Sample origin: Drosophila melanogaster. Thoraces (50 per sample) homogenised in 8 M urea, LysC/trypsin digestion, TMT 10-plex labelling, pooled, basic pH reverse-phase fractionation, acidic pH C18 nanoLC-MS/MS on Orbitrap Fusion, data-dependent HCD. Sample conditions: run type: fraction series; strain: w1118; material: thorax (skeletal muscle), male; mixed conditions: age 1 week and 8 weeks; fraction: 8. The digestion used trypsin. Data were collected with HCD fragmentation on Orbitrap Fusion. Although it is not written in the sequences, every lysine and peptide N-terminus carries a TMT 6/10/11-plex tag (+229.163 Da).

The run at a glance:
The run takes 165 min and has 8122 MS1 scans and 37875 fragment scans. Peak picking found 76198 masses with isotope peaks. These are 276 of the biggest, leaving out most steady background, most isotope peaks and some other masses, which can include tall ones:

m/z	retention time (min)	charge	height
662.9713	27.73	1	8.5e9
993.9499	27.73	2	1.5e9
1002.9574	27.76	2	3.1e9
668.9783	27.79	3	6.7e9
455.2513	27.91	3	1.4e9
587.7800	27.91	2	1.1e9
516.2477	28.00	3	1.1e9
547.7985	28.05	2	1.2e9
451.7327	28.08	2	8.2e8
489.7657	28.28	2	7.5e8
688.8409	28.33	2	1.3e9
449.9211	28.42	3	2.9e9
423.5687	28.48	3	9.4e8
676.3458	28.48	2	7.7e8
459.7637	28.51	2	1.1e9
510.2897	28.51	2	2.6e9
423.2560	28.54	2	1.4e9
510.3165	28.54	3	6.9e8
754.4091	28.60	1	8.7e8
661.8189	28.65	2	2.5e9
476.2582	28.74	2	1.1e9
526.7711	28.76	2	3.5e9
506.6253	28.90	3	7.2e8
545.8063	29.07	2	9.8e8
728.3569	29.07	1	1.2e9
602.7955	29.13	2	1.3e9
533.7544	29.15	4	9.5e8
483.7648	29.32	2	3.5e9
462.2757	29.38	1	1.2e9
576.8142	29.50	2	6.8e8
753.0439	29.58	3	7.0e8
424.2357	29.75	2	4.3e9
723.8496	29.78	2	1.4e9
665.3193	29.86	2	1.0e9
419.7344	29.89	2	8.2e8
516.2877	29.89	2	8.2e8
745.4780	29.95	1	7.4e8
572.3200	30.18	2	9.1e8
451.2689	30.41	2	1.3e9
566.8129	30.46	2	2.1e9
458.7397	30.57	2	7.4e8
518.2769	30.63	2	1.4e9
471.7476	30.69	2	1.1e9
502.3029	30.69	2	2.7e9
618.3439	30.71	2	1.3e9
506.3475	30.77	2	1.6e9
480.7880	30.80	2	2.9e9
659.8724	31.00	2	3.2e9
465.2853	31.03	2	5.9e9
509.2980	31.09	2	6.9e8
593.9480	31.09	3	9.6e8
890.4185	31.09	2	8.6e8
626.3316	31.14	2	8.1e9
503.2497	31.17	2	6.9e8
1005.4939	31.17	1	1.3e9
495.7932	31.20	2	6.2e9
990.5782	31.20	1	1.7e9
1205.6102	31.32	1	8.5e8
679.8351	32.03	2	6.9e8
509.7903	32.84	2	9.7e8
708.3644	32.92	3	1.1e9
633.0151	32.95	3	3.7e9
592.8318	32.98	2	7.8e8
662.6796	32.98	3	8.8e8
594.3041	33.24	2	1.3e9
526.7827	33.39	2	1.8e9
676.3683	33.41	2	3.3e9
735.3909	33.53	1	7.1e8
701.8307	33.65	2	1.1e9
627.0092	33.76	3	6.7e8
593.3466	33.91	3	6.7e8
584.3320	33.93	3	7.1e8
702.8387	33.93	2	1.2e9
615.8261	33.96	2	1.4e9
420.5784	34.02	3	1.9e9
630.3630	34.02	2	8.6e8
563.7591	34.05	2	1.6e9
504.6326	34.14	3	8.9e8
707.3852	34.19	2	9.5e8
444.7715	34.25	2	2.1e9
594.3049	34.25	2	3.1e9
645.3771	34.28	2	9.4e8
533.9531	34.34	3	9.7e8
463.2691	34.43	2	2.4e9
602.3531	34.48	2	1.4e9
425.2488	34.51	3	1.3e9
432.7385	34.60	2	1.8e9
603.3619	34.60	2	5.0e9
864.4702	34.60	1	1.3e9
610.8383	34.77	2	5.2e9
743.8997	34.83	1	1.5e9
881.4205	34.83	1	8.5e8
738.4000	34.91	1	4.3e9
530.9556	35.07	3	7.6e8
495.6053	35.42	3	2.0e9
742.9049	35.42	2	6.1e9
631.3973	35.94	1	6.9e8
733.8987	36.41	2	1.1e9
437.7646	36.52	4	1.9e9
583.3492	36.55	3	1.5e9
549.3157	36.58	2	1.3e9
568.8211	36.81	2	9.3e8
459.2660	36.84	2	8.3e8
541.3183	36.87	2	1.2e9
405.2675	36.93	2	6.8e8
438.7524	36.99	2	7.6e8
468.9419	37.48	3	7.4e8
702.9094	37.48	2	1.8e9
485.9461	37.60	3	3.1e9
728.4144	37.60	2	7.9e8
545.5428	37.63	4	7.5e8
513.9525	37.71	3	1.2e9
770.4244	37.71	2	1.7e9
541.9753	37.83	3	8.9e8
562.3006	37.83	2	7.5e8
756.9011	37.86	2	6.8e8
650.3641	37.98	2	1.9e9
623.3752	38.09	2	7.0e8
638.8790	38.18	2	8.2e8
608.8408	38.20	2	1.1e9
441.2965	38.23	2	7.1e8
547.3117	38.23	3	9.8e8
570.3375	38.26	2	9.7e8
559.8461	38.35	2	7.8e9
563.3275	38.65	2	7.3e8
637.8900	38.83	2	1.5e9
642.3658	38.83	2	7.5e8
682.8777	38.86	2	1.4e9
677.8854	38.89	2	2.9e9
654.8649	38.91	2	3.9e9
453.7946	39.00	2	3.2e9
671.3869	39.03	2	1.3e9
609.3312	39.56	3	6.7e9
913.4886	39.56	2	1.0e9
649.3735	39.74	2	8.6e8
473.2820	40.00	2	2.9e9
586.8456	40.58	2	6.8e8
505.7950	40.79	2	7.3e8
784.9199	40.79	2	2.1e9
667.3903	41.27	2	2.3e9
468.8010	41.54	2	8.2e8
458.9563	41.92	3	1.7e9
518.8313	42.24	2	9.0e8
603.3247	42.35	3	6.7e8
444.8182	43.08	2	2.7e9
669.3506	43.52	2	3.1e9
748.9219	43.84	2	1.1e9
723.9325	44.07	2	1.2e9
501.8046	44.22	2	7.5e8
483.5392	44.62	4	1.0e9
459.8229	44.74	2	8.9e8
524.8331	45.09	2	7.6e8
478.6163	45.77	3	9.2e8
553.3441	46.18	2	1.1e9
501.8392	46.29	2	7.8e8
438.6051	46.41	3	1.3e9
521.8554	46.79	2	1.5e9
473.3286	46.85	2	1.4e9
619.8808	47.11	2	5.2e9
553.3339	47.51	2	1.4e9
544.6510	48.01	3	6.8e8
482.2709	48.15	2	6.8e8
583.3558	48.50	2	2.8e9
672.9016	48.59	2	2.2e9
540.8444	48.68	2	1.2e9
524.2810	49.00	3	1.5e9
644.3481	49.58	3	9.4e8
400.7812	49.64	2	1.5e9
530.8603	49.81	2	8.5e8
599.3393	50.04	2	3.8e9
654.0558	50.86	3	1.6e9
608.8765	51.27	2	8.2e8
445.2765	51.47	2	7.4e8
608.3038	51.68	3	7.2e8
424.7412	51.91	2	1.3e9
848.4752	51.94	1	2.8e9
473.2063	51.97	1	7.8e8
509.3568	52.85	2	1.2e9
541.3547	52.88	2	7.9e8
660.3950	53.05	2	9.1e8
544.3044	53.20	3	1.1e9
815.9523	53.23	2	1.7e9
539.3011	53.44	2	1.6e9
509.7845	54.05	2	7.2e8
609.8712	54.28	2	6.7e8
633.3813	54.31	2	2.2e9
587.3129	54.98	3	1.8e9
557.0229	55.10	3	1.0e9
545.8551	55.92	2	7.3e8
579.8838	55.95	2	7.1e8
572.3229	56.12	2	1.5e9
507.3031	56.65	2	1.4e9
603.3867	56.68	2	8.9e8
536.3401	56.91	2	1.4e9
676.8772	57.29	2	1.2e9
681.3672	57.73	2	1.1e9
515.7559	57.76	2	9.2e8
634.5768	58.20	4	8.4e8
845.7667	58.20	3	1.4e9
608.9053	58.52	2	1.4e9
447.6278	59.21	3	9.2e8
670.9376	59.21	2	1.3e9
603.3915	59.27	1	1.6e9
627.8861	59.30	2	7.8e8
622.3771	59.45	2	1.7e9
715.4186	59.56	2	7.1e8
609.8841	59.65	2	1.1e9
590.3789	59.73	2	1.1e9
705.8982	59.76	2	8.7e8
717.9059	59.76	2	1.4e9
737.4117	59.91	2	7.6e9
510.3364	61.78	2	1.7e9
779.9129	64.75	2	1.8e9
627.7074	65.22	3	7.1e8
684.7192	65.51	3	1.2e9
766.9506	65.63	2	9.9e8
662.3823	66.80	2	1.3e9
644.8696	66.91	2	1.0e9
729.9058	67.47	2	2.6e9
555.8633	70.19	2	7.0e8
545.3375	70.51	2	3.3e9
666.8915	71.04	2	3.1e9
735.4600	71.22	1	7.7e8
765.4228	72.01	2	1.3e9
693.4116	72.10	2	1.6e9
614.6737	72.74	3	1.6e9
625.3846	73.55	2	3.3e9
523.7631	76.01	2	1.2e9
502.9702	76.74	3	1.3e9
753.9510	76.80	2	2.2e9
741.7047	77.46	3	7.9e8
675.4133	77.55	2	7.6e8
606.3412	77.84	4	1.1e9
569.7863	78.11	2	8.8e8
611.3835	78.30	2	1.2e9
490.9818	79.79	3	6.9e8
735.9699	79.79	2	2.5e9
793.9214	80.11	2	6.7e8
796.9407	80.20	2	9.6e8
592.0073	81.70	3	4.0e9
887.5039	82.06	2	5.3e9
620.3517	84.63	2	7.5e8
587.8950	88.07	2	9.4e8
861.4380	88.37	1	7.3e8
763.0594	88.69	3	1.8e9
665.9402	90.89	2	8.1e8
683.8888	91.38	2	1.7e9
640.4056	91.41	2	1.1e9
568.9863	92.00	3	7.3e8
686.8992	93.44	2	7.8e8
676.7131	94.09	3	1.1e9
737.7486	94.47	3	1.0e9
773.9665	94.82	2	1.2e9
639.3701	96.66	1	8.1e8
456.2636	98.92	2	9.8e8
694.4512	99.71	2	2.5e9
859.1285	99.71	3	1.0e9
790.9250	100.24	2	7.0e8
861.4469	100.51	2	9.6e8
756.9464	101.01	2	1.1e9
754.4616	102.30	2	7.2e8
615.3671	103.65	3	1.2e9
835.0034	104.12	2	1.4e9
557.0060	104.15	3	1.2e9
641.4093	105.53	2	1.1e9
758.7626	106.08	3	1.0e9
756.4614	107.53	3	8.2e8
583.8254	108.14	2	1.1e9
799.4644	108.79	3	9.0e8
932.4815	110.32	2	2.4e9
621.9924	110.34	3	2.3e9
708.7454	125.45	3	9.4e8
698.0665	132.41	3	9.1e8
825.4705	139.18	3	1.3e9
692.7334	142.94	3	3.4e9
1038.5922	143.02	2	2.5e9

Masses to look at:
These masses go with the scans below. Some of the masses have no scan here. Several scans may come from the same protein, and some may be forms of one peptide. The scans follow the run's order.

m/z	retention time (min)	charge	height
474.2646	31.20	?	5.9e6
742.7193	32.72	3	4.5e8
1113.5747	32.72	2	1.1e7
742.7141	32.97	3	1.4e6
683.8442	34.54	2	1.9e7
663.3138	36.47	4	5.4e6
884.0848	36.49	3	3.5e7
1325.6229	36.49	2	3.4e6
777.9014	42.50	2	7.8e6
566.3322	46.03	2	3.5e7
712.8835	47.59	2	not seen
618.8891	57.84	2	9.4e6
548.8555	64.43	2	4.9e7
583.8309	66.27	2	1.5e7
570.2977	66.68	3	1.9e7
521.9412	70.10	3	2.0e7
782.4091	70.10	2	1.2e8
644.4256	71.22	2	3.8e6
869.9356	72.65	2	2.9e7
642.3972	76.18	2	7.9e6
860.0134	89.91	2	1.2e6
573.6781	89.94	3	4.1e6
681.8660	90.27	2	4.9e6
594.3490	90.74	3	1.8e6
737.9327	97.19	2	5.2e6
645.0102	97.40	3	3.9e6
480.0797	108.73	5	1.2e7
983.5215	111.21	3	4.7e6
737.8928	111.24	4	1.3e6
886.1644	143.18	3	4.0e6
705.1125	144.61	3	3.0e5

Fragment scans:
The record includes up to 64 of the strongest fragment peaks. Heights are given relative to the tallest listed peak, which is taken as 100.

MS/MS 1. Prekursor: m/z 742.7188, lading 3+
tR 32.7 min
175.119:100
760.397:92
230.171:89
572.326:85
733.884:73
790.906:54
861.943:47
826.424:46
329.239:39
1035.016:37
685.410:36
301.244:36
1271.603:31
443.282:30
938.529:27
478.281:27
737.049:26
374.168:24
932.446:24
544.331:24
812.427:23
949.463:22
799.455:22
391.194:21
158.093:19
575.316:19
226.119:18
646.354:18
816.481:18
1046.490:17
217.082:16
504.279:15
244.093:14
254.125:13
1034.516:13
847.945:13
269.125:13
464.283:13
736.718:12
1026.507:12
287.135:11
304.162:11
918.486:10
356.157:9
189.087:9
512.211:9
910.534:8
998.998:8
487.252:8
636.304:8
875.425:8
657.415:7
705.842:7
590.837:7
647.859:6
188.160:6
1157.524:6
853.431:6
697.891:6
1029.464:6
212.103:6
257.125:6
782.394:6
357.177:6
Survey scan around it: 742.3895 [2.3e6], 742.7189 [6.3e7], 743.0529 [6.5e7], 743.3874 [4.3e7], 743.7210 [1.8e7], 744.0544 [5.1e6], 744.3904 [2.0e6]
Proposed sequence: VNELNRPQNGDNAALSER (very strong)
Protein: RH45712p (dokb, Q9VU75)
Marked peaks:
  158.093 y1-NH3
  175.119 y1
  189.087 SE-CO internal
  217.082 SE internal
  226.119 PQ internal
  230.171 intact tag
  244.093 NE internal
  257.125 NAA internal
  287.135 y2-NH3
  301.244 a1
  304.162 y2
  329.239 b1
  357.177 NEL internal
  374.168 y3-NH3
  391.194 y3
  443.282 b2
  478.281 b6^2
  487.252 y4-NH3
  504.279 y4
  512.211 PQNGD internal
  544.331 a3
  572.326 b3
  575.316 y5
  590.837 b8^2
  636.304 y12^2
  646.354 y6
  647.859 b9^2
  657.415 a4
  685.410 b4
  705.842 y13-NH3^2
  733.884 b11^2
  736.718 parent-H2O^3
  737.049 parent-NH3^3
  760.397 y7
  782.394 b12-NH3^2
  790.906 b12^2
  799.455 b5
  826.424 b13^2
  853.431 b14-NH3^2
  861.943 b14^2
  875.425 y8
  918.486 b15^2
  932.446 y9
  938.529 b6-NH3
  949.463 y17^2
  1029.464 y10-NH3
  1046.490 y10
  1157.524 y11-NH3
  1271.603 y12

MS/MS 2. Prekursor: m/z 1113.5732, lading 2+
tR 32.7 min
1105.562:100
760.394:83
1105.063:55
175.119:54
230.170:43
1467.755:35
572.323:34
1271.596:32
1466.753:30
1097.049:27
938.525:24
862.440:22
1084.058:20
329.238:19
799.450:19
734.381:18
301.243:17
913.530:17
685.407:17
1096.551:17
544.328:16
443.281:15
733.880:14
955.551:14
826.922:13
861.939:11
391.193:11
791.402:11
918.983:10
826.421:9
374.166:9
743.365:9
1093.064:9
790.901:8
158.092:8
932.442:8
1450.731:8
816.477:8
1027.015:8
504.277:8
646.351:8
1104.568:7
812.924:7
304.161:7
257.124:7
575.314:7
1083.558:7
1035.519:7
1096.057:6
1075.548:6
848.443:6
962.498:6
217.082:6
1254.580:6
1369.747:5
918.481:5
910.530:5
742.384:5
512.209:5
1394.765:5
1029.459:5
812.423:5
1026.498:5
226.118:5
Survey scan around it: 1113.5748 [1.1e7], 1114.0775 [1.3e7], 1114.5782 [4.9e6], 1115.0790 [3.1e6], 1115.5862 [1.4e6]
The same neutral mass as scan 1, at another charge and at about the same time. Recurring here: that scan's y2, y3, y4, y5, y6, y7, y9 and y12.
Proposed sequence: VNELNRPQNGDNAALSER (very strong)
Protein: RH45712p (dokb, Q9VU75)
Marked peaks:
  158.092 y1-NH3
  175.119 y1
  217.082 SE internal
  226.118 PQ internal
  230.170 intact tag
  257.124 NAA internal
  301.243 a1
  304.161 y2
  329.238 b1
  374.166 y3-NH3
  391.193 y3
  443.281 b2
  504.277 y4
  512.209 PQNGD internal
  544.328 a3
  572.323 b3
  575.314 y5
  646.351 y6
  685.407 b4
  733.880 b11^2
  734.381 b11^2 isotope
  742.384 y7-H2O
  743.365 y7-NH3
  760.394 y7
  790.901 b12^2
  791.402 b12^2 isotope
  799.450 b5
  826.421 b13^2
  826.922 b13^2 isotope
  861.939 b14^2
  862.440 b14^2 isotope
  918.481 b15^2
  918.983 b15^2 isotope
  932.442 y9
  938.525 b6-NH3
  955.551 b6
  1029.459 y10-NH3
  1104.568 parent-H2O^2
  1105.063 parent-NH3^2
  1105.562 parent-NH3^2 isotope
  1254.580 y12-NH3
  1271.596 y12
  1466.753 b11
  1467.755 b11 isotope

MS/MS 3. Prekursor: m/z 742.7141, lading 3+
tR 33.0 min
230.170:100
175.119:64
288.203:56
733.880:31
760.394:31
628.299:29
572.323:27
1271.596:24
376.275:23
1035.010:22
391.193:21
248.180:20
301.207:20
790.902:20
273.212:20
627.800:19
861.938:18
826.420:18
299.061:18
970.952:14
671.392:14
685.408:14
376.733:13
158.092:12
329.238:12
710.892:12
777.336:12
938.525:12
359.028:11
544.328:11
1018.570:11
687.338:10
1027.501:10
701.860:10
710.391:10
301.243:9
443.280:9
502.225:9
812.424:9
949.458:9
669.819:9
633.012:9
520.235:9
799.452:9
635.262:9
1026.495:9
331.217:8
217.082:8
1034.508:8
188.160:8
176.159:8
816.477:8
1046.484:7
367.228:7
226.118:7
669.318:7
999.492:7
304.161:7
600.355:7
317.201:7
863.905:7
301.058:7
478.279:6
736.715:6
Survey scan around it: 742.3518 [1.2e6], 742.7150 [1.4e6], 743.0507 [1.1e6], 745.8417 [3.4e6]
Same neutral mass as scan 2, in a different charge state and at about the same time. The peaks in common include scan 2's b12^2, b13^2, b14^2, y1, y2, y3, y7 and y12.
Proposed sequence: VNELNRPQNGDNAALSER (strong)
Protein: RH45712p (dokb, Q9VU75)
Marked peaks:
  158.092 y1-NH3
  175.119 y1
  230.170 intact tag
  301.243 a1
  304.161 y2
  329.238 b1
  391.193 y3
  443.280 b2
  478.279 b6^2
  544.328 a3
  572.323 b3
  685.408 b4
  733.880 b11^2
  736.715 parent-H2O^3
  760.394 y7
  790.902 b12^2
  799.452 b5
  826.420 b13^2
  861.938 b14^2
  938.525 b6-NH3
  949.458 y17^2
  1046.484 y10
  1271.596 y12

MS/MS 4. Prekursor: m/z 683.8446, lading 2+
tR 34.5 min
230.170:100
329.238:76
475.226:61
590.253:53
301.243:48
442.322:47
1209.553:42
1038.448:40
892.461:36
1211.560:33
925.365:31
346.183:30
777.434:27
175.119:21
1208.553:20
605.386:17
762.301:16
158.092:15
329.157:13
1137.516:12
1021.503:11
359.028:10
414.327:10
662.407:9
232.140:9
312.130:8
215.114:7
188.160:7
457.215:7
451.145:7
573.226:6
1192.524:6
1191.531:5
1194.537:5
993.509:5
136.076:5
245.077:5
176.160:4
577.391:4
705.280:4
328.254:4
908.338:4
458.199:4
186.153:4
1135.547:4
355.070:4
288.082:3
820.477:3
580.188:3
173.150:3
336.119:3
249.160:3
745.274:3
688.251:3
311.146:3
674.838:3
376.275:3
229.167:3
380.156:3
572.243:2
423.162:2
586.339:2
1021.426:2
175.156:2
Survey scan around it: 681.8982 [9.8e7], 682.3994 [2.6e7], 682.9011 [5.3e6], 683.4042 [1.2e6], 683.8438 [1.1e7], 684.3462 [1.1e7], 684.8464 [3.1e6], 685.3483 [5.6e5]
Proposed sequence: VIYGDDENGR (very strong)
Protein: Sterile20-like kinase, isoform B (Slik, Q9W179)
Marked peaks:
  136.076 immonium Y
  158.092 y1-NH3
  175.119 y1
  215.114 y2-NH3
  230.170 intact tag
  232.140 y2
  245.077 DE internal
  288.082 GDD internal
  301.243 a1
  329.157 y3-NH3
  329.238 b1
  336.119 YGD internal
  346.183 y3
  414.327 a2
  442.322 b2
  451.145 YGDD internal
  457.215 y4-H2O
  458.199 y4-NH3
  475.226 y4
  572.243 y5-H2O
  573.226 y5-NH3
  577.391 a3
  590.253 y5
  605.386 b3
  662.407 b4
  674.838 parent-H2O^2
  688.251 y6-NH3
  705.280 y6
  745.274 y7-NH3
  762.301 y7
  777.434 b5
  892.461 b6
  908.338 y8-NH3
  925.365 y8
  993.509 a7
  1021.426 y9-NH3
  1021.503 b7
  1038.448 y9
  1135.547 b8

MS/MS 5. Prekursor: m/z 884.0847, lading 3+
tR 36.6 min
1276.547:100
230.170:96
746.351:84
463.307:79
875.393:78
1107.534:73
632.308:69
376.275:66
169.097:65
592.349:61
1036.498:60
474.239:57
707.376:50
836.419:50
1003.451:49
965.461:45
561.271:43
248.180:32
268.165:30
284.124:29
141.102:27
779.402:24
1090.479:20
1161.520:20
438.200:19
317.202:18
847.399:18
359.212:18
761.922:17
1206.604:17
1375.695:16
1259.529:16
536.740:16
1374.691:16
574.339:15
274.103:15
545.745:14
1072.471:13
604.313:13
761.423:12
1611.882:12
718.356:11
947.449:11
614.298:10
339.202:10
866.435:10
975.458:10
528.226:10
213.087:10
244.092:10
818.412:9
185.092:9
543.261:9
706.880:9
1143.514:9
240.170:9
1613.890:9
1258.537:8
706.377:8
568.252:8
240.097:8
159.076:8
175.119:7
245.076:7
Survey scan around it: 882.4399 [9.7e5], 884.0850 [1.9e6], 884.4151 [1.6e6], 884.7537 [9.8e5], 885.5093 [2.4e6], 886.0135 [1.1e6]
Proposed sequence: EDSANEQSADPAVAAEEDESK (very strong)
Protein: FI06040p (CG11844-RB, B5RIY3)
Marked peaks:
  141.102 PA-CO internal
  159.076 SA internal
  169.097 PA internal
  185.092 DP-CO internal
  213.087 DP internal
  230.170 intact tag
  244.092 NE internal
  245.076 ED internal
  268.165 PAV internal
  274.103 DSA internal
  284.124 ADP internal
  339.202 PAVA internal
  359.212 b1
  376.275 y1
  463.307 y2
  474.239 b2
  543.261 b3-H2O
  561.271 b3
  574.339 y3-H2O
  592.349 y3
  604.313 a4
  614.298 b4-H2O
  632.308 b4
  707.376 y4
  718.356 a5
  746.351 b5
  818.412 y5-H2O
  836.419 y5
  847.399 a6
  875.393 b6
  947.449 y6-H2O
  965.461 y6
  975.458 a7
  1003.451 b7
  1036.498 y7
  1072.471 b8-H2O
  1090.479 b8
  1107.534 y8
  1143.514 b9-H2O
  1161.520 b9
  1206.604 y9
  1258.537 b10-H2O
  1259.529 b10-NH3
  1276.547 b10
  1374.691 y11
  1375.695 y11 isotope

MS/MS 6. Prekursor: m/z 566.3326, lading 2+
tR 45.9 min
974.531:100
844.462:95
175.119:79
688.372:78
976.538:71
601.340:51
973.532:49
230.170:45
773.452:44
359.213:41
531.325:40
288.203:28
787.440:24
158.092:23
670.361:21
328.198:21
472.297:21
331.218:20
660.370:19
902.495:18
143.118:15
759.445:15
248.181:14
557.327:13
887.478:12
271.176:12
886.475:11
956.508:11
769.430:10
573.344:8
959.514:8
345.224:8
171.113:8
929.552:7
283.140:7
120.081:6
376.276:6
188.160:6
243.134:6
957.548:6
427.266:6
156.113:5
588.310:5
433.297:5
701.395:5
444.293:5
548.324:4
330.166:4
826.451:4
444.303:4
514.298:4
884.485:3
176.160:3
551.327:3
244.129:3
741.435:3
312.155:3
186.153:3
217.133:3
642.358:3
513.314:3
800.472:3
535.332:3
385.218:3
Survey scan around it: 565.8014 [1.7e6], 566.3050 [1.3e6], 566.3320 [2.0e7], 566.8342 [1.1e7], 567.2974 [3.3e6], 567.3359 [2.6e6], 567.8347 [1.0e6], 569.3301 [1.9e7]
Proposed sequence: ELESVGIR (very strong)
Protein: AT06125p (Dmel\CG6195, Q9VDV2)
Marked peaks:
  143.118 GI-CO internal
  158.092 y1-NH3
  171.113 GI internal
  175.119 y1
  230.170 intact tag
  243.134 LE internal
  244.129 SVG internal
  271.176 y2-NH3
  288.203 y2
  312.155 LES-H2O internal
  328.198 y3-NH3
  330.166 LES internal
  331.218 a1
  345.224 y3
  359.213 b1
  427.266 y4-NH3
  444.293 y4
  444.303 a2
  472.297 b2
  513.314 y5-H2O
  514.298 y5-NH3
  531.325 y5
  557.327 parent-H2O^2
  573.344 a3
  601.340 b3
  642.358 y6-H2O
  660.370 y6
  670.361 b4-H2O
  688.372 b4
  759.445 a5
  769.430 b5-H2O
  773.452 y7
  787.440 b5
  826.451 b6-H2O
  844.462 b6
  929.552 a7
  957.548 b7

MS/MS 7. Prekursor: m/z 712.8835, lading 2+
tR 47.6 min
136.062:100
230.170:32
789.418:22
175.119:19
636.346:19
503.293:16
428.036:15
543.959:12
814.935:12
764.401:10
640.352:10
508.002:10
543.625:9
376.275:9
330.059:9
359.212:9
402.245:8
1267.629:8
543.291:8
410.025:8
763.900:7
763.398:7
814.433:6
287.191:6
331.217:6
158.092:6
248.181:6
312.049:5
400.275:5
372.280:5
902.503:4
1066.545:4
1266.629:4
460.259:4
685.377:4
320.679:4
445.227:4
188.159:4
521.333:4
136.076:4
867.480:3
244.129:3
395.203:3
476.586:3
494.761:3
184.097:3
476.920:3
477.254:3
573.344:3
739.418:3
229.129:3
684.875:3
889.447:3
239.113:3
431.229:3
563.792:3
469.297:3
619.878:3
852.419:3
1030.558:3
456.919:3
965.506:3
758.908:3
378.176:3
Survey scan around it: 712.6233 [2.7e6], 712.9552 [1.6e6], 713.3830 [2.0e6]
Proposed sequence: ETLTDIQYGR (very strong)
Protein: Branched-chain-amino-acid aminotransferase (Bcat, Q9VYD5)
Marked peaks:
  136.076 immonium Y
  158.092 y1-NH3
  175.119 y1
  230.170 intact tag
  331.217 a1
  359.212 b1
  378.176 y3-NH3
  395.203 y3
  460.259 b2
  573.344 b3
  636.346 y5
  789.418 b5
  852.419 y7
  902.503 b6
  965.506 y8
  1030.558 b7
  1066.545 y9

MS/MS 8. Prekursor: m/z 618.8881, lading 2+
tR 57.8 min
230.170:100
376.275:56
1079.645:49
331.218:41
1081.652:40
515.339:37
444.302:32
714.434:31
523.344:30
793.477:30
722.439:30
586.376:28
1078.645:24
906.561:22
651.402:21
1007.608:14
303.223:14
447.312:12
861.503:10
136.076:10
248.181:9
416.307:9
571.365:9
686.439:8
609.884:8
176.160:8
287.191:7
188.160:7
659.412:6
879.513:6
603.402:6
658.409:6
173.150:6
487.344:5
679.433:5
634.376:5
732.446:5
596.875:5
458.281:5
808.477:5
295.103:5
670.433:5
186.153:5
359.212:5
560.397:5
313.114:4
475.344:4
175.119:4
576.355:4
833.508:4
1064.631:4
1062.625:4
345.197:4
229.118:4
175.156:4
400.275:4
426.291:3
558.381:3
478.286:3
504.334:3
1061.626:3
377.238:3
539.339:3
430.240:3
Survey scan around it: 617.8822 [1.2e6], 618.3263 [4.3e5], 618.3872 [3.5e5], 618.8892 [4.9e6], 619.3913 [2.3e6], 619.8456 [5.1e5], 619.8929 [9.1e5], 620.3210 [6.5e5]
Proposed sequence: TLAAQFK (very strong)
Protein: AT06125p (Dmel\CG6195, Q9VDV2)
Marked peaks:
  230.170 intact tag
  303.223 a1
  331.218 b1
  376.275 y1
  416.307 a2
  426.291 b2-H2O
  444.302 b2
  487.344 a3
  515.339 b3
  523.344 y2
  558.381 a4
  586.376 b4
  609.884 parent-H2O^2
  634.376 y3-NH3
  651.402 y3
  686.439 a5
  714.434 b5
  722.439 y4
  793.477 y5
  833.508 a6
  861.503 b6
  906.561 y6

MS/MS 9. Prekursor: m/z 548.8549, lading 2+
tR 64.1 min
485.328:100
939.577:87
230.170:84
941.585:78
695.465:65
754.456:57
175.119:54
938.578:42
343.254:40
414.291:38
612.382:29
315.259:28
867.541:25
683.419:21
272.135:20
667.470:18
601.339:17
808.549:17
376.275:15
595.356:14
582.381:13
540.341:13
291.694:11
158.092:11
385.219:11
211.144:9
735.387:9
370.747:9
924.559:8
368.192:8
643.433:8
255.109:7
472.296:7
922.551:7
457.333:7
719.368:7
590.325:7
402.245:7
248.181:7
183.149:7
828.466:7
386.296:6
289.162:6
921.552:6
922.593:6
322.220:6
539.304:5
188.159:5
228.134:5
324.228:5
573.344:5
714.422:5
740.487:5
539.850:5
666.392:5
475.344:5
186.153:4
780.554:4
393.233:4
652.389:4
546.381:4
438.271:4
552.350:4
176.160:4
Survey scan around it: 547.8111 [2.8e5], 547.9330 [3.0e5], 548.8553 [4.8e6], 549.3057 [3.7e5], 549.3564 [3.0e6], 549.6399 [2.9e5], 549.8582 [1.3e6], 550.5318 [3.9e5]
Proposed sequence: LAPALGGLR (very weak)
Marked peaks:
  158.092 y1-NH3
  175.119 y1
  228.134 LGG internal
  230.170 intact tag
  315.259 a1
  343.254 b1
  385.219 y4-NH3
  386.296 a2
  402.245 y4
  414.291 b2
  539.850 parent-H2O^2
  540.341 parent-NH3^2
  582.381 b4
  666.392 y7-NH3
  667.470 a5
  683.419 y7
  695.465 b5
  754.456 y8
  922.593 b8
Probably mixed in: IEEINVENTSLR [z=3] - b2 472.296, y5 590.325, b3 601.339, b4 714.422, y6 719.368, b5 828.466

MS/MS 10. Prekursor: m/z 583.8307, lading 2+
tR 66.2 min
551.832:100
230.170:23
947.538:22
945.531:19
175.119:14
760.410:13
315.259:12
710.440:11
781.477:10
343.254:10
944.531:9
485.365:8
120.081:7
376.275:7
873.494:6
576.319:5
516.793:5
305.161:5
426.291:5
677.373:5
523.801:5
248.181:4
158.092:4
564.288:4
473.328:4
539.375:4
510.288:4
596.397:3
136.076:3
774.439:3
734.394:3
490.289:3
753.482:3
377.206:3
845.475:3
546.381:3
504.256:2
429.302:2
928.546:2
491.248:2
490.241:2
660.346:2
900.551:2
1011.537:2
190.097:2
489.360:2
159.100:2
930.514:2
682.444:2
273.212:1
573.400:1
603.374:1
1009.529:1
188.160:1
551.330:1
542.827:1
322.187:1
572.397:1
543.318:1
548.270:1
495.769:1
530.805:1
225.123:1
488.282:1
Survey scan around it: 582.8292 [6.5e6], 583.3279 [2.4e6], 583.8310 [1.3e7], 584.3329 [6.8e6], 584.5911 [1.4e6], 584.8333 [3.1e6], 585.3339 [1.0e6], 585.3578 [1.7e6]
Proposed sequence: LM[Oxidation]IGNAFR (very strong)
Protein: NADH dehydrogenase [ubiquinone] 1 alpha subcomplex subunit 1 (ND-MWFE, A8DYC4)
Marked peaks:
  120.081 immonium F
  158.092 y1-NH3
  175.119 y1
  230.170 intact tag
  305.161 y2-NH3
  315.259 a1
  322.187 y2
  343.254 b1
  426.291 b2-CH4SO
  490.241 y4-NH3
  490.289 b2
  539.375 b3-CH4SO
  551.832 parent-CH4SO^2
  564.288 y5
  596.397 b4-CH4SO
  603.374 b3
  660.346 y6-NH3
  677.373 y6
  710.440 b5-CH4SO
  760.410 y7-CH4SO
  774.439 b5
  781.477 b6-CH4SO
  845.475 b6
  928.546 b7-CH4SO

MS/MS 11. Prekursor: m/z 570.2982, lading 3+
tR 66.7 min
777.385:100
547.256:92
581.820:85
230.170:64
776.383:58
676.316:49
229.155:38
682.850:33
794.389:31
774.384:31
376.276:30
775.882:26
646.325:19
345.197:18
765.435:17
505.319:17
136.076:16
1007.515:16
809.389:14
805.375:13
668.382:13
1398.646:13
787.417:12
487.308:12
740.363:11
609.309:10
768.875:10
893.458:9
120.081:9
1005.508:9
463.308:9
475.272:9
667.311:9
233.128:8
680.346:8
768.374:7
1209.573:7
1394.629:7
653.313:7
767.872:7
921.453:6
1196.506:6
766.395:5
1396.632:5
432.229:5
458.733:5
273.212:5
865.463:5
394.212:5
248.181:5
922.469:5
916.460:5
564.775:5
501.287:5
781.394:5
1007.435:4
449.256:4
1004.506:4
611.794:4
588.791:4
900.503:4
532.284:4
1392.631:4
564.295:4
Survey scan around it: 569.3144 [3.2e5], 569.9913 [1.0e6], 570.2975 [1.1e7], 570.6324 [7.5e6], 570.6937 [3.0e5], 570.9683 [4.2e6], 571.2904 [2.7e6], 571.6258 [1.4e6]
Proposed sequence: DSDYYLAFEK (very weak)
Protein: RNA-directed DNA polymerase (pol, Q967T2), if the peptide is right
Marked peaks:
  120.081 immonium F
  136.076 immonium Y
  230.170 intact tag
  345.197 b1
  376.276 y1
  432.229 b2
  487.308 y2-H2O
  505.319 y2
  547.256 b3
  564.295 parent-H2O^3
  581.820 y7^2
  682.850 y9^2

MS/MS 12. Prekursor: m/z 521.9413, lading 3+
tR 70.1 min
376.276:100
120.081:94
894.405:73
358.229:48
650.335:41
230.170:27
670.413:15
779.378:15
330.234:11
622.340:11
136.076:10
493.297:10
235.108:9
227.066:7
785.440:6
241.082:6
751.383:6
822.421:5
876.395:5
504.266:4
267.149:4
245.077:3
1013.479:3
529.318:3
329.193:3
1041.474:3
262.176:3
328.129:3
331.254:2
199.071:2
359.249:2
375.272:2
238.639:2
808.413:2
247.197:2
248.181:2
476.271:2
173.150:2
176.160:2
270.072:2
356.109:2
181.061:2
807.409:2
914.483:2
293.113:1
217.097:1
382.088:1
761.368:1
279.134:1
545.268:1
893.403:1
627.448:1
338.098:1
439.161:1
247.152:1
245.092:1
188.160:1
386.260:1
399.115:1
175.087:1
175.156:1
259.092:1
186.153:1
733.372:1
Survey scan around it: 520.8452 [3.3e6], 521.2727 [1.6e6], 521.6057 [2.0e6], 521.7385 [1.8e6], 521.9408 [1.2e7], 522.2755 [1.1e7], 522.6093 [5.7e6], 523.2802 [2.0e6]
Proposed sequence: QYEEDFFK (very strong)
Protein: Dynamin-like GTPase OPA1, mitochondrial (Opa1, A1Z9N0)
Marked peaks:
  120.081 immonium F
  136.076 immonium Y
  227.066 ED-H2O internal
  230.170 intact tag
  241.082 EE-H2O internal
  245.077 ED internal
  259.092 EE internal
  262.176 y2^2
  293.113 YE internal
  330.234 a1
  358.229 b1
  359.249 y1-NH3
  376.276 y1
  493.297 a2
  504.266 b2-NH3
  622.340 a3
  650.335 b3
  670.413 y3
  751.383 a4
  761.368 b4-H2O
  779.378 b4
  785.440 y4
  876.395 b5-H2O
  894.405 b5
  914.483 y5
  1013.479 a6
  1041.474 b6

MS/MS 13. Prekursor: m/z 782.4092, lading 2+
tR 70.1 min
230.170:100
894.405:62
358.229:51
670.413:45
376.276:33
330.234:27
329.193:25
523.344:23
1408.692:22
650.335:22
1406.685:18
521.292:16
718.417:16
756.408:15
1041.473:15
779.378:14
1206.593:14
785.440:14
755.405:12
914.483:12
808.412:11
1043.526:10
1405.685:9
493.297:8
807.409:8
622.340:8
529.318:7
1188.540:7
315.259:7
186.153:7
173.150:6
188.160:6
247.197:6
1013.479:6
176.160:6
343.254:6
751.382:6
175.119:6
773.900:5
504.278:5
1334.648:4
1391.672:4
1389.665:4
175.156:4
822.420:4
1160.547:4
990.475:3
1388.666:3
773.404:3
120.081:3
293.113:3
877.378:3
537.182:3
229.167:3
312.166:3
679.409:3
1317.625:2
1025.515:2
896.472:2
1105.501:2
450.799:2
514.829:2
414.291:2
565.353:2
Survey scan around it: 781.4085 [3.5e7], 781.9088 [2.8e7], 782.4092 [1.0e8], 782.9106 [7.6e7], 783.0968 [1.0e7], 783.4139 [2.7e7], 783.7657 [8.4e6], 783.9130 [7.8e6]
The same neutral mass as scan 12, in a different charge state and at about the same time. The peaks in common include scan 12's b3, b4, b5, b6, y1, y3, y4 and y5.
Proposed sequence: QYEEDFFK (very strong)
Protein: Dynamin-like GTPase OPA1, mitochondrial (Opa1, A1Z9N0)
Marked peaks:
  120.081 immonium F
  230.170 intact tag
  293.113 YE internal
  330.234 a1
  358.229 b1
  376.276 y1
  493.297 a2
  521.292 b2
  523.344 y2
  537.182 YEED internal
  622.340 a3
  650.335 b3
  670.413 y3
  751.382 a4
  773.404 parent-H2O^2
  773.900 parent-NH3^2
  779.378 b4
  785.440 y4
  877.378 b5-NH3
  894.405 b5
  896.472 y5-H2O
  914.483 y5
  1013.479 a6
  1025.515 y6-H2O
  1041.473 b6
  1043.526 y6
  1160.547 a7
  1188.540 b7
  1206.593 y7
Probably mixed in: IADYDPLTDGPR [z=2] - y1 175.119, y3 329.193, b2 414.291, b3 529.318, y7 755.405, b5 807.409

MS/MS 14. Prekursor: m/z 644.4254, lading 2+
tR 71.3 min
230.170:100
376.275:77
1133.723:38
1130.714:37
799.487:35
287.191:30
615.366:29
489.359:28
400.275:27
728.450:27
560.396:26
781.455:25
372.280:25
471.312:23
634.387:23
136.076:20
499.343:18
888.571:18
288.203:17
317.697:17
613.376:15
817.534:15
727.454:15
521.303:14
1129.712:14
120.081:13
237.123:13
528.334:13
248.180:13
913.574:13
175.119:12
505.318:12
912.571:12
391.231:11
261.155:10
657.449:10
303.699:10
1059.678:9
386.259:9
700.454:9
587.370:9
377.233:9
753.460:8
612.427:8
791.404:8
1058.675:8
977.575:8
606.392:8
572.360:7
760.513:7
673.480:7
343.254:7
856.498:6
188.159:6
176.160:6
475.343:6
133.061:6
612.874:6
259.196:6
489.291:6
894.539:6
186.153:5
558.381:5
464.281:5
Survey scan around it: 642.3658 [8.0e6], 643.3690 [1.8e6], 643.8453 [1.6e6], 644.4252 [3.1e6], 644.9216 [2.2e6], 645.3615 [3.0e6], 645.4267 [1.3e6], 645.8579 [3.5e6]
Proposed sequence: GIAGSLAIK (very strong)
Protein: Pre-mRNA-processing factor 39 (Prp39, Q7KRW8)
Marked peaks:
  230.170 intact tag
  259.196 a1
  287.191 b1
  372.280 a2
  376.275 y1
  400.275 b2
  471.312 b3
  489.359 y2
  528.334 b4
  560.396 y3
  587.370 a5
  615.366 b5
  673.480 y4
  700.454 a6
  728.450 b6
  760.513 y5
  799.487 b7
  817.534 y6
  888.571 y7
  912.571 b8
  913.574 b8 isotope

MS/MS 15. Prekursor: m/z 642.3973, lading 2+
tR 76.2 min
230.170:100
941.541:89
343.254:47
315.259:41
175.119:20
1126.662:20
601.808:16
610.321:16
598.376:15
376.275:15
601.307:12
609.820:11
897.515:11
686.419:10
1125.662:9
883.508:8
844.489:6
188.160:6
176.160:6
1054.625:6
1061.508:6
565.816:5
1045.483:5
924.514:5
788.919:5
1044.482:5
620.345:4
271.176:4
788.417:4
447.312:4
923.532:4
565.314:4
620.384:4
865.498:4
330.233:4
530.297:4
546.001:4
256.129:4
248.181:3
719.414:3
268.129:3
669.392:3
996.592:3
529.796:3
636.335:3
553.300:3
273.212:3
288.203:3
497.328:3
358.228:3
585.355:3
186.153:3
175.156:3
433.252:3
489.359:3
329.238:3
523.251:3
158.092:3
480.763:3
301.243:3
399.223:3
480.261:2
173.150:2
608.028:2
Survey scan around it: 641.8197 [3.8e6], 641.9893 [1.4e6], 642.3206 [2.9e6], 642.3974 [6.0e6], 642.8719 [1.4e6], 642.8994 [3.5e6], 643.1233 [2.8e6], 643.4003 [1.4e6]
Proposed sequence: LPGTPTSILR (very strong)
Protein: Sterile20-like kinase, isoform B (Slik, Q9W179)
Marked peaks:
  158.092 y1-NH3
  175.119 y1
  230.170 intact tag
  256.129 PGT internal
  271.176 y2-NH3
  288.203 y2
  315.259 a1
  343.254 b1
  399.223 PTSI internal
  497.328 b3
  598.376 b4
  669.392 y6-NH3
  686.419 y6
  844.489 y8
  865.498 b7-H2O
  883.508 b7
  923.532 y9-H2O
  924.514 y9-NH3
  941.541 y9
  996.592 b8

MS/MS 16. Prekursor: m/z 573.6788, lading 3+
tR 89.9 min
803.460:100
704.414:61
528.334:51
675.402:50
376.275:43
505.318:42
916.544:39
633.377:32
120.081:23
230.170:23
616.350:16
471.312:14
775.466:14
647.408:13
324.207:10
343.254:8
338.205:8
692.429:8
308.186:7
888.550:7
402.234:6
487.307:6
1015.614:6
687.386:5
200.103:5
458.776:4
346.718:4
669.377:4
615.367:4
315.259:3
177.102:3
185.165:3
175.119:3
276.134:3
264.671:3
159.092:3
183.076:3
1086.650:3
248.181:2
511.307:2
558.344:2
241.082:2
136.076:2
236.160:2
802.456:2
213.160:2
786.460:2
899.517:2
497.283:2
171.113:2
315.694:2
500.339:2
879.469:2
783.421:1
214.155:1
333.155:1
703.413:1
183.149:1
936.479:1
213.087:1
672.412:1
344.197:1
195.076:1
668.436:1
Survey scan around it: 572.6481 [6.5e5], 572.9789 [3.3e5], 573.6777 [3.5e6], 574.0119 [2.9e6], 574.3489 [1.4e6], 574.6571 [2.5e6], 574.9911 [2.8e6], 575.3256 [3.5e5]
Proposed sequence: LQGFQLVAQEK (very strong)
Protein: Vacuolar protein sorting 33B (Vps33B, Q9VBR1)
Marked peaks:
  120.081 immonium F
  171.113 VA internal
  185.165 LV-CO internal
  200.103 AQ internal
  213.160 LV internal
  230.170 intact tag
  276.134 FQ internal
  308.186 y3-H2O^2
  315.259 a1
  333.155 QGF internal
  343.254 b1
  344.197 y4-NH3^2
  376.275 y1
  471.312 b2
  487.307 y2-H2O
  500.339 a3
  505.318 y2
  511.307 b3-NH3
  528.334 b3
  615.367 y3-H2O
  616.350 y3-NH3
  633.377 y3
  647.408 a4
  675.402 b4
  687.386 y4-NH3
  704.414 y4
  775.466 a5
  786.460 y5-NH3
  803.460 b5
  888.550 a6
  899.517 b6-NH3
  916.544 b6
  1015.614 b7
  1086.650 b8

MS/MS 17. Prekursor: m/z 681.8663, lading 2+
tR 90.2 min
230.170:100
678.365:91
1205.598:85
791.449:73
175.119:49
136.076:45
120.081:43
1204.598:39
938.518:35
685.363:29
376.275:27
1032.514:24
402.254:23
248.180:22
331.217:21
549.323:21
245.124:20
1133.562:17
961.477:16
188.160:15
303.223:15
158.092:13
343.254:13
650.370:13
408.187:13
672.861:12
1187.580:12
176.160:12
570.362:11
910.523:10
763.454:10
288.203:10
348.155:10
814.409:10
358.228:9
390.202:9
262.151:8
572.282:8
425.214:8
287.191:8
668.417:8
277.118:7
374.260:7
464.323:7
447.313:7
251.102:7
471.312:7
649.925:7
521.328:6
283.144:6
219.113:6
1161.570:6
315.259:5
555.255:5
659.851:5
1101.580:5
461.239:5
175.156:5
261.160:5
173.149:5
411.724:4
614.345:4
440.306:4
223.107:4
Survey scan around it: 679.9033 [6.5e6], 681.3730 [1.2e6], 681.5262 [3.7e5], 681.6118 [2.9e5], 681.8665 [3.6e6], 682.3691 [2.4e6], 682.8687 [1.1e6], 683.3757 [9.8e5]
Proposed sequence: TAFELFYSR (very strong)
Protein: Lysosomal thioesterase PPT2 homolog (Ppt2, Q9VKH6)
Marked peaks:
  120.081 immonium F
  136.076 immonium Y
  158.092 y1-NH3
  175.119 y1
  219.113 AF internal
  223.107 YS-CO internal
  230.170 intact tag
  245.124 y2-NH3
  251.102 YS internal
  261.160 LF internal
  262.151 y2
  277.118 FE internal
  303.223 a1
  331.217 b1
  348.155 AFE internal
  374.260 a2
  390.202 FEL internal
  402.254 b2
  408.187 y3-NH3
  425.214 y3
  461.239 AFEL internal
  521.328 a3
  549.323 b3
  555.255 y4-NH3
  572.282 y4
  650.370 a4
  672.861 parent-H2O^2
  678.365 b4
  685.363 y5
  763.454 a5
  791.449 b5
  814.409 y6
  910.523 a6
  938.518 b6
  961.477 y7
  1032.514 y8
  1101.580 b7

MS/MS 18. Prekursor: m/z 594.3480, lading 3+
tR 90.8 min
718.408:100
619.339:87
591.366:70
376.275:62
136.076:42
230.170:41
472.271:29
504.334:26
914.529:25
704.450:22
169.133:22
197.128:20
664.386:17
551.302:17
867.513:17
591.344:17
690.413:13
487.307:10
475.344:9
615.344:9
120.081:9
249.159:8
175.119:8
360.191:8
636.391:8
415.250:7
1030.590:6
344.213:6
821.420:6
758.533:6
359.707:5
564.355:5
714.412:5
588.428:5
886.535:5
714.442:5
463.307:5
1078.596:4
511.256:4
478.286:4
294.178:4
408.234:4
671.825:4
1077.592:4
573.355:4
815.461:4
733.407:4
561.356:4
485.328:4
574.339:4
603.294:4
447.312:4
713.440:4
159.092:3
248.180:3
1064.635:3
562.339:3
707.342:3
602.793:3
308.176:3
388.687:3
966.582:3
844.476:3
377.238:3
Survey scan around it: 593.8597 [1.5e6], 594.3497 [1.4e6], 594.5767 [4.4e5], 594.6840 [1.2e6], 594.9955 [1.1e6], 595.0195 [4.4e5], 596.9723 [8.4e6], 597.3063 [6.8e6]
Proposed sequence: NAGFVPVYLSQK (very strong)
Protein: RNA cytidine acetyltransferase (l(1)G0020, Q9W3C1)
Marked peaks:
  120.081 immonium F
  136.076 immonium Y
  169.133 VP-CO internal
  197.128 VP internal
  230.170 intact tag
  344.213 b1
  360.191 PVY internal
  376.275 y1
  415.250 b2
  472.271 b3
  487.307 y2-NH3
  504.334 y2
  573.355 y3-H2O
  574.339 y3-NH3
  591.344 a4
  591.366 y3
  619.339 b4
  690.413 a5
  704.450 y4
  718.408 b5
  815.461 b6
  867.513 y5
  886.535 a7
  914.529 b7
  966.582 y6
  1077.592 b8
  1078.596 b8 isotope

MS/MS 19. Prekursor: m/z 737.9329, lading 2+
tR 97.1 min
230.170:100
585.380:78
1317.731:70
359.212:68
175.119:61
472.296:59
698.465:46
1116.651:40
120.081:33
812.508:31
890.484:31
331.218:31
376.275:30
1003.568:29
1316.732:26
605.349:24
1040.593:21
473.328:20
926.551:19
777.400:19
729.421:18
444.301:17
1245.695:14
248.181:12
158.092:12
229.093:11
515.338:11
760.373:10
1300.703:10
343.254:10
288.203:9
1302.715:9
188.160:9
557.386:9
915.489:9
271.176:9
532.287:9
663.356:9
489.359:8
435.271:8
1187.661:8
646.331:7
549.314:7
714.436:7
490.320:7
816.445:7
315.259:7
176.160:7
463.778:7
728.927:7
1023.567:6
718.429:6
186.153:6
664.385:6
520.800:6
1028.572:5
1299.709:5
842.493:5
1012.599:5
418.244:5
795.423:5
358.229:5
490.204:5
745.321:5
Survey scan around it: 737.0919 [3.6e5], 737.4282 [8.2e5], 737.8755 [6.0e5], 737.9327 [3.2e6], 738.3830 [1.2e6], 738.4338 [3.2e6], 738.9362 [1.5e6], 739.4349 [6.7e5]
Proposed sequence: ELLLNNNFLR (very strong)
Protein: poly(A)-specific ribonuclease (twin, Q8IMX1)
Marked peaks:
  120.081 immonium F
  158.092 y1-NH3
  175.119 y1
  229.093 NN internal
  230.170 intact tag
  271.176 y2-NH3
  288.203 y2
  331.218 a1
  359.212 b1
  418.244 y3-NH3
  435.271 y3
  444.301 a2
  472.296 b2
  490.204 NNNF internal
  532.287 y4-NH3
  549.314 y4
  557.386 a3
  585.380 b3
  646.331 y5-NH3
  663.356 y5
  698.465 b4
  728.927 parent-H2O^2
  729.421 parent-NH3^2
  760.373 y6-NH3
  777.400 y6
  812.508 b5
  890.484 y7
  926.551 b6
  1003.568 y8
  1012.599 a7
  1023.567 b7-NH3
  1040.593 b7
  1116.651 y9
  1187.661 b8

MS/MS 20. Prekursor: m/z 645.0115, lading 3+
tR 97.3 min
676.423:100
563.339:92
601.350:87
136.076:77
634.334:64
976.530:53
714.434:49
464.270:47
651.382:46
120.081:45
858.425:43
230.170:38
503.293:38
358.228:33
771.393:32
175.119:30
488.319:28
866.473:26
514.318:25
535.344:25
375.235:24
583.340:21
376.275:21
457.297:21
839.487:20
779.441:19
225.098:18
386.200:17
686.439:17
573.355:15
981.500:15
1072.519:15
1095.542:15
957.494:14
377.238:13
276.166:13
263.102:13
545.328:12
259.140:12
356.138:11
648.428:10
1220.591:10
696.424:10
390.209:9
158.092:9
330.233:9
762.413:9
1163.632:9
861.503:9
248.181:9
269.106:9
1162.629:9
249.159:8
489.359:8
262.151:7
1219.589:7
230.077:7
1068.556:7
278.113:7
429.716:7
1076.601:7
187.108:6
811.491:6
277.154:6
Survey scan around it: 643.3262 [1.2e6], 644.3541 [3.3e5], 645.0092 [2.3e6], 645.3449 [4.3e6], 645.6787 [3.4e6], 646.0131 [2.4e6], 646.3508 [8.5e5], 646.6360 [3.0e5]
Proposed sequence: QVGSIFDVSHMLQSR (very strong)
Protein: Aminomethyltransferase (Gcst, Q5BII9)
Marked peaks:
  120.081 immonium F
  158.092 y1-NH3
  175.119 y1
  187.108 VS internal
  225.098 SH internal
  230.170 intact tag
  262.151 y2
  263.102 FD internal
  269.106 HM internal
  330.233 a1
  356.138 SHM internal
  358.228 b1
  386.200 y6^2
  390.209 y3
  429.716 y7^2
  457.297 b2
  503.293 y4
  514.318 b3
  573.355 a4
  583.340 b4-H2O
  601.350 b4
  634.334 y5
  686.439 a5
  696.424 b5-H2O
  714.434 b5
  771.393 y6
  858.425 y7
  861.503 b6
  957.494 y8
  976.530 b7
  1072.519 y9
  1162.629 b9
  1163.632 b9 isotope
  1219.589 y10
  1220.591 y10 isotope

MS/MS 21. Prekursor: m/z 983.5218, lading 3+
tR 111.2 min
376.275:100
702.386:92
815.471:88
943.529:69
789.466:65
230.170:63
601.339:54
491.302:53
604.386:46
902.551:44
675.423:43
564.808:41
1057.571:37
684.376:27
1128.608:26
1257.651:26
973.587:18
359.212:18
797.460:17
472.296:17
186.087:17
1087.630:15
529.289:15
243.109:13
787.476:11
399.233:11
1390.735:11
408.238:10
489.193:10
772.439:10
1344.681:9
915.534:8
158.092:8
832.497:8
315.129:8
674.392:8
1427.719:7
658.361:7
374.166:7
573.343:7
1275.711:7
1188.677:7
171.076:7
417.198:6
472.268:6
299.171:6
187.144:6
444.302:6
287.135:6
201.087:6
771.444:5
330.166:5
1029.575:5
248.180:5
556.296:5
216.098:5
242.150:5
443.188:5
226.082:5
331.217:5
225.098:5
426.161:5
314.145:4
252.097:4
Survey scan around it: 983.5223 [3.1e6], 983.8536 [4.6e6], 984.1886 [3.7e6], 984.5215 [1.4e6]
Proposed sequence: ELETLQNAESTLDSTNALNALDK (very strong)
Protein: RING finger protein unkempt (unk, Q86B79)
Marked peaks:
  158.092 NA-CO internal
  186.087 NA internal
  201.087 AE internal
  216.098 TN internal
  230.170 intact tag
  242.150 LQ internal
  243.109 QN internal
  287.135 TNA internal
  299.171 NAL internal
  314.145 QNA internal
  315.129 NAE internal
  330.166 TLD internal
  331.217 a1
  359.212 b1
  374.166 STNA internal
  376.275 y1
  417.198 STLD internal
  443.188 QNAE internal
  444.302 a2
  472.296 b2
  491.302 y2
  573.343 a3
  601.339 b3
  604.386 y3
  674.392 a4
  675.423 y4
  684.376 b4-H2O
  702.386 b4
  772.439 y5-NH3
  787.476 a5
  789.466 y5
  797.460 b5-H2O
  815.471 b5
  902.551 y6
  915.534 a6
  943.529 b6
  973.587 y7
  1029.575 a7
  1057.571 b7
  1087.630 y8
  1128.608 b8
  1188.677 y9
  1257.651 b9
  1275.711 y10
  1344.681 b10
  1390.735 y11
  1427.719 b11-H2O

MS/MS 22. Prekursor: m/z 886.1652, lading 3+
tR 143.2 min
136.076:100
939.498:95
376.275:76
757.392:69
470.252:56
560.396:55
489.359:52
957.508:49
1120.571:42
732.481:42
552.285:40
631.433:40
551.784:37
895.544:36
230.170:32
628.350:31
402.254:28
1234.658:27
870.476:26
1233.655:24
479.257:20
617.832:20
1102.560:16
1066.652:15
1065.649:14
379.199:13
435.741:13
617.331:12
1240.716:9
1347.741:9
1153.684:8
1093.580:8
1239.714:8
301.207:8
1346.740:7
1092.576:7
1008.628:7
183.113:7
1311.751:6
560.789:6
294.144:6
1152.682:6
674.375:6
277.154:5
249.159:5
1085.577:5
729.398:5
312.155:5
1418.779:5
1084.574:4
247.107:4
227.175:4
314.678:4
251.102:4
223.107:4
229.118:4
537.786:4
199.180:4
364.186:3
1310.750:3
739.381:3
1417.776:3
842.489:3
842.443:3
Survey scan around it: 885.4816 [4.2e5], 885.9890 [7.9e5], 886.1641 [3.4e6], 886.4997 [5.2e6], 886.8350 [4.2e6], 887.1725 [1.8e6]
Proposed sequence: ATPEELSYLLASSGLYTAALK (very strong)
Protein: Nuclear pore complex protein Nup160 homolog (Nup160, Q9VKJ3)
Marked peaks:
  136.076 immonium Y
  199.180 LL-CO internal
  223.107 SY-CO internal
  227.175 LL internal
  230.170 intact tag
  249.159 YL-CO internal
  251.102 SY internal
  277.154 YL internal
  301.207 b1
  364.186 LSY internal
  376.275 y1
  402.254 b2
  489.359 y2
  560.396 y3
  628.350 b4
  631.433 y4
  729.398 a5
  732.481 y5
  739.381 b5-H2O
  757.392 b5
  870.476 b6
  895.544 y6
  939.498 b7-H2O
  957.508 b7
  1008.628 y7
  1065.649 y8
  1066.652 y8 isotope
  1092.576 a8
  1093.580 a8 isotope
  1102.560 b8-H2O
  1120.571 b8
  1152.682 y9
  1153.684 y9 isotope
  1233.655 b9
  1234.658 b9 isotope
  1239.714 y10
  1240.716 y10 isotope
  1310.750 y11
  1346.740 b10
  1347.741 b10 isotope
  1417.776 b11
  1418.779 b11 isotope

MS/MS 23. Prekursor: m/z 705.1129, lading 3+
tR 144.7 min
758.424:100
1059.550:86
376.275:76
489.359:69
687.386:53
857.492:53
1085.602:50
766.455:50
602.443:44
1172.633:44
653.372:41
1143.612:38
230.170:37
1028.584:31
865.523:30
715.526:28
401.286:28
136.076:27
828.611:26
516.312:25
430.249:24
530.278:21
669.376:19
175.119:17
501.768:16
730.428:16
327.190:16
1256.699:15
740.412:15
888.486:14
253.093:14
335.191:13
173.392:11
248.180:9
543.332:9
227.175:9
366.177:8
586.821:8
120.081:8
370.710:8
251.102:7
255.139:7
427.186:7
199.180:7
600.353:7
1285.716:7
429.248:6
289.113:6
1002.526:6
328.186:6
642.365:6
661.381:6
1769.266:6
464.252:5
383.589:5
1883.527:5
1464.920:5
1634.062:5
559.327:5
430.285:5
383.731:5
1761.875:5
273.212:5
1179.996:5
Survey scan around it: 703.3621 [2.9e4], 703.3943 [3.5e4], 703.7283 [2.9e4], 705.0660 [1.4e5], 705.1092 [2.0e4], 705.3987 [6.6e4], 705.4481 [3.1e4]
Proposed sequence: TVETVEGGGLIILLLK (very strong)
Protein: RNA cytidine acetyltransferase (l(1)G0020, Q9W3C1)
Marked peaks:
  230.170 intact tag
  376.275 y1
  430.285 b2
  489.359 y2
  559.327 b3
  602.443 y3
  642.365 b4-H2O
  715.526 y4
  828.611 y5
  888.486 b6
  1002.526 b8
  1059.550 b9
  1172.633 b10
  1285.716 b11
Probably mixed in: AEIGSAVLDYVLHDIIR [z=3] - y1 175.119, y3 401.286, b2 430.249, y4 516.312, b3 543.332, b4 600.353, y5 653.372, b5 687.386, b6 758.424, y6 766.455, b7 857.492, y7 865.523, y8 1028.584, b9 1085.602, y9 1143.612, y10 1256.699

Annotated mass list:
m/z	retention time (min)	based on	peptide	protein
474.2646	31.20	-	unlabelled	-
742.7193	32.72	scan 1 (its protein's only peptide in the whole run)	VNELNRPQNGDNAALSER	dokb (rests on one peptide)
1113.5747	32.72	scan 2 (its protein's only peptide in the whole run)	VNELNRPQNGDNAALSER	dokb (rests on one peptide)
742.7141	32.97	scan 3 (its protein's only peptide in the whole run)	VNELNRPQNGDNAALSER	dokb (rests on one peptide)
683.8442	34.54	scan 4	VIYGDDENGR	Slik
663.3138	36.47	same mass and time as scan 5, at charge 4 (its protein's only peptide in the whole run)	EDSANEQSADPAVAAEEDESK	FI06040p (B5RIY3) (rests on one peptide)
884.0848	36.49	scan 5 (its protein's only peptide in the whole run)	EDSANEQSADPAVAAEEDESK	FI06040p (B5RIY3) (rests on one peptide)
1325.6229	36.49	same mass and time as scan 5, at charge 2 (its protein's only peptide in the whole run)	EDSANEQSADPAVAAEEDESK	FI06040p (B5RIY3) (rests on one peptide)
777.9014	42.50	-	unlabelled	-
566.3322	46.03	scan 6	ELESVGIR	AT06125p (Q9VDV2)
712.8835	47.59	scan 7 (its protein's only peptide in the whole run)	ETLTDIQYGR	Bcat (rests on one peptide)
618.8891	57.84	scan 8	TLAAQFK	AT06125p (Q9VDV2)
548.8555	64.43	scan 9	LAPALGGLR (only a guess)	-
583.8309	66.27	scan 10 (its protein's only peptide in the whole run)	LM[Oxidation]IGNAFR	ND-MWFE (rests on one peptide)
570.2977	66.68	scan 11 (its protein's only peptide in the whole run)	DSDYYLAFEK (only a guess)	pol, if the peptide is right (rests on one peptide)
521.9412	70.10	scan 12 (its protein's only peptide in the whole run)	QYEEDFFK	Opa1 (rests on one peptide)
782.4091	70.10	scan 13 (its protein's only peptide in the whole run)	QYEEDFFK	Opa1 (rests on one peptide)
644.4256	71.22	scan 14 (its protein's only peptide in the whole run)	GIAGSLAIK	Prp39 (rests on one peptide)
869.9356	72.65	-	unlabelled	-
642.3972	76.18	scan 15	LPGTPTSILR	Slik
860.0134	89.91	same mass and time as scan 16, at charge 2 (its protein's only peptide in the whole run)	LQGFQLVAQEK	Vps33B (rests on one peptide)
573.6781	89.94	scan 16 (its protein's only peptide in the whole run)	LQGFQLVAQEK	Vps33B (rests on one peptide)
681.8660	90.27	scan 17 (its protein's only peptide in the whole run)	TAFELFYSR	Ppt2 (rests on one peptide)
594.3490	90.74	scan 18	NAGFVPVYLSQK	l(1)G0020
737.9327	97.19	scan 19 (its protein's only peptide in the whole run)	ELLLNNNFLR	twin (rests on one peptide)
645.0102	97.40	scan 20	QVGSIFDVSHMLQSR	Gcst
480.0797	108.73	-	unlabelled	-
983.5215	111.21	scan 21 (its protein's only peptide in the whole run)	ELETLQNAESTLDSTNALNALDK	unk (rests on one peptide)
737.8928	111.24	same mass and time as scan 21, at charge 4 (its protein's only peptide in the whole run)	ELETLQNAESTLDSTNALNALDK	unk (rests on one peptide)
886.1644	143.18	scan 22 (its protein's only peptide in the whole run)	ATPEELSYLLASSGLYTAALK	Nup160 (rests on one peptide)
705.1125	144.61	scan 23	TVETVEGGGLIILLLK	l(1)G0020

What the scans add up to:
- Scans 4 and 15: 2 peptides of Sterile20-like kinase, isoform B (Slik, Q9W179). These scans cover residues 351-360 and 916-925 of its 1703 residues.
- Scans 6 and 8: 2 peptides of AT06125p (Dmel\CG6195, Q9VDV2). These scans cover residues 161-168 and 324-330 of its 363 residues.
- Scans 18 and 23: 2 peptides of RNA cytidine acetyltransferase (l(1)G0020, Q9W3C1). These scans cover residues 134-149 and 700-711 of its 1008 residues.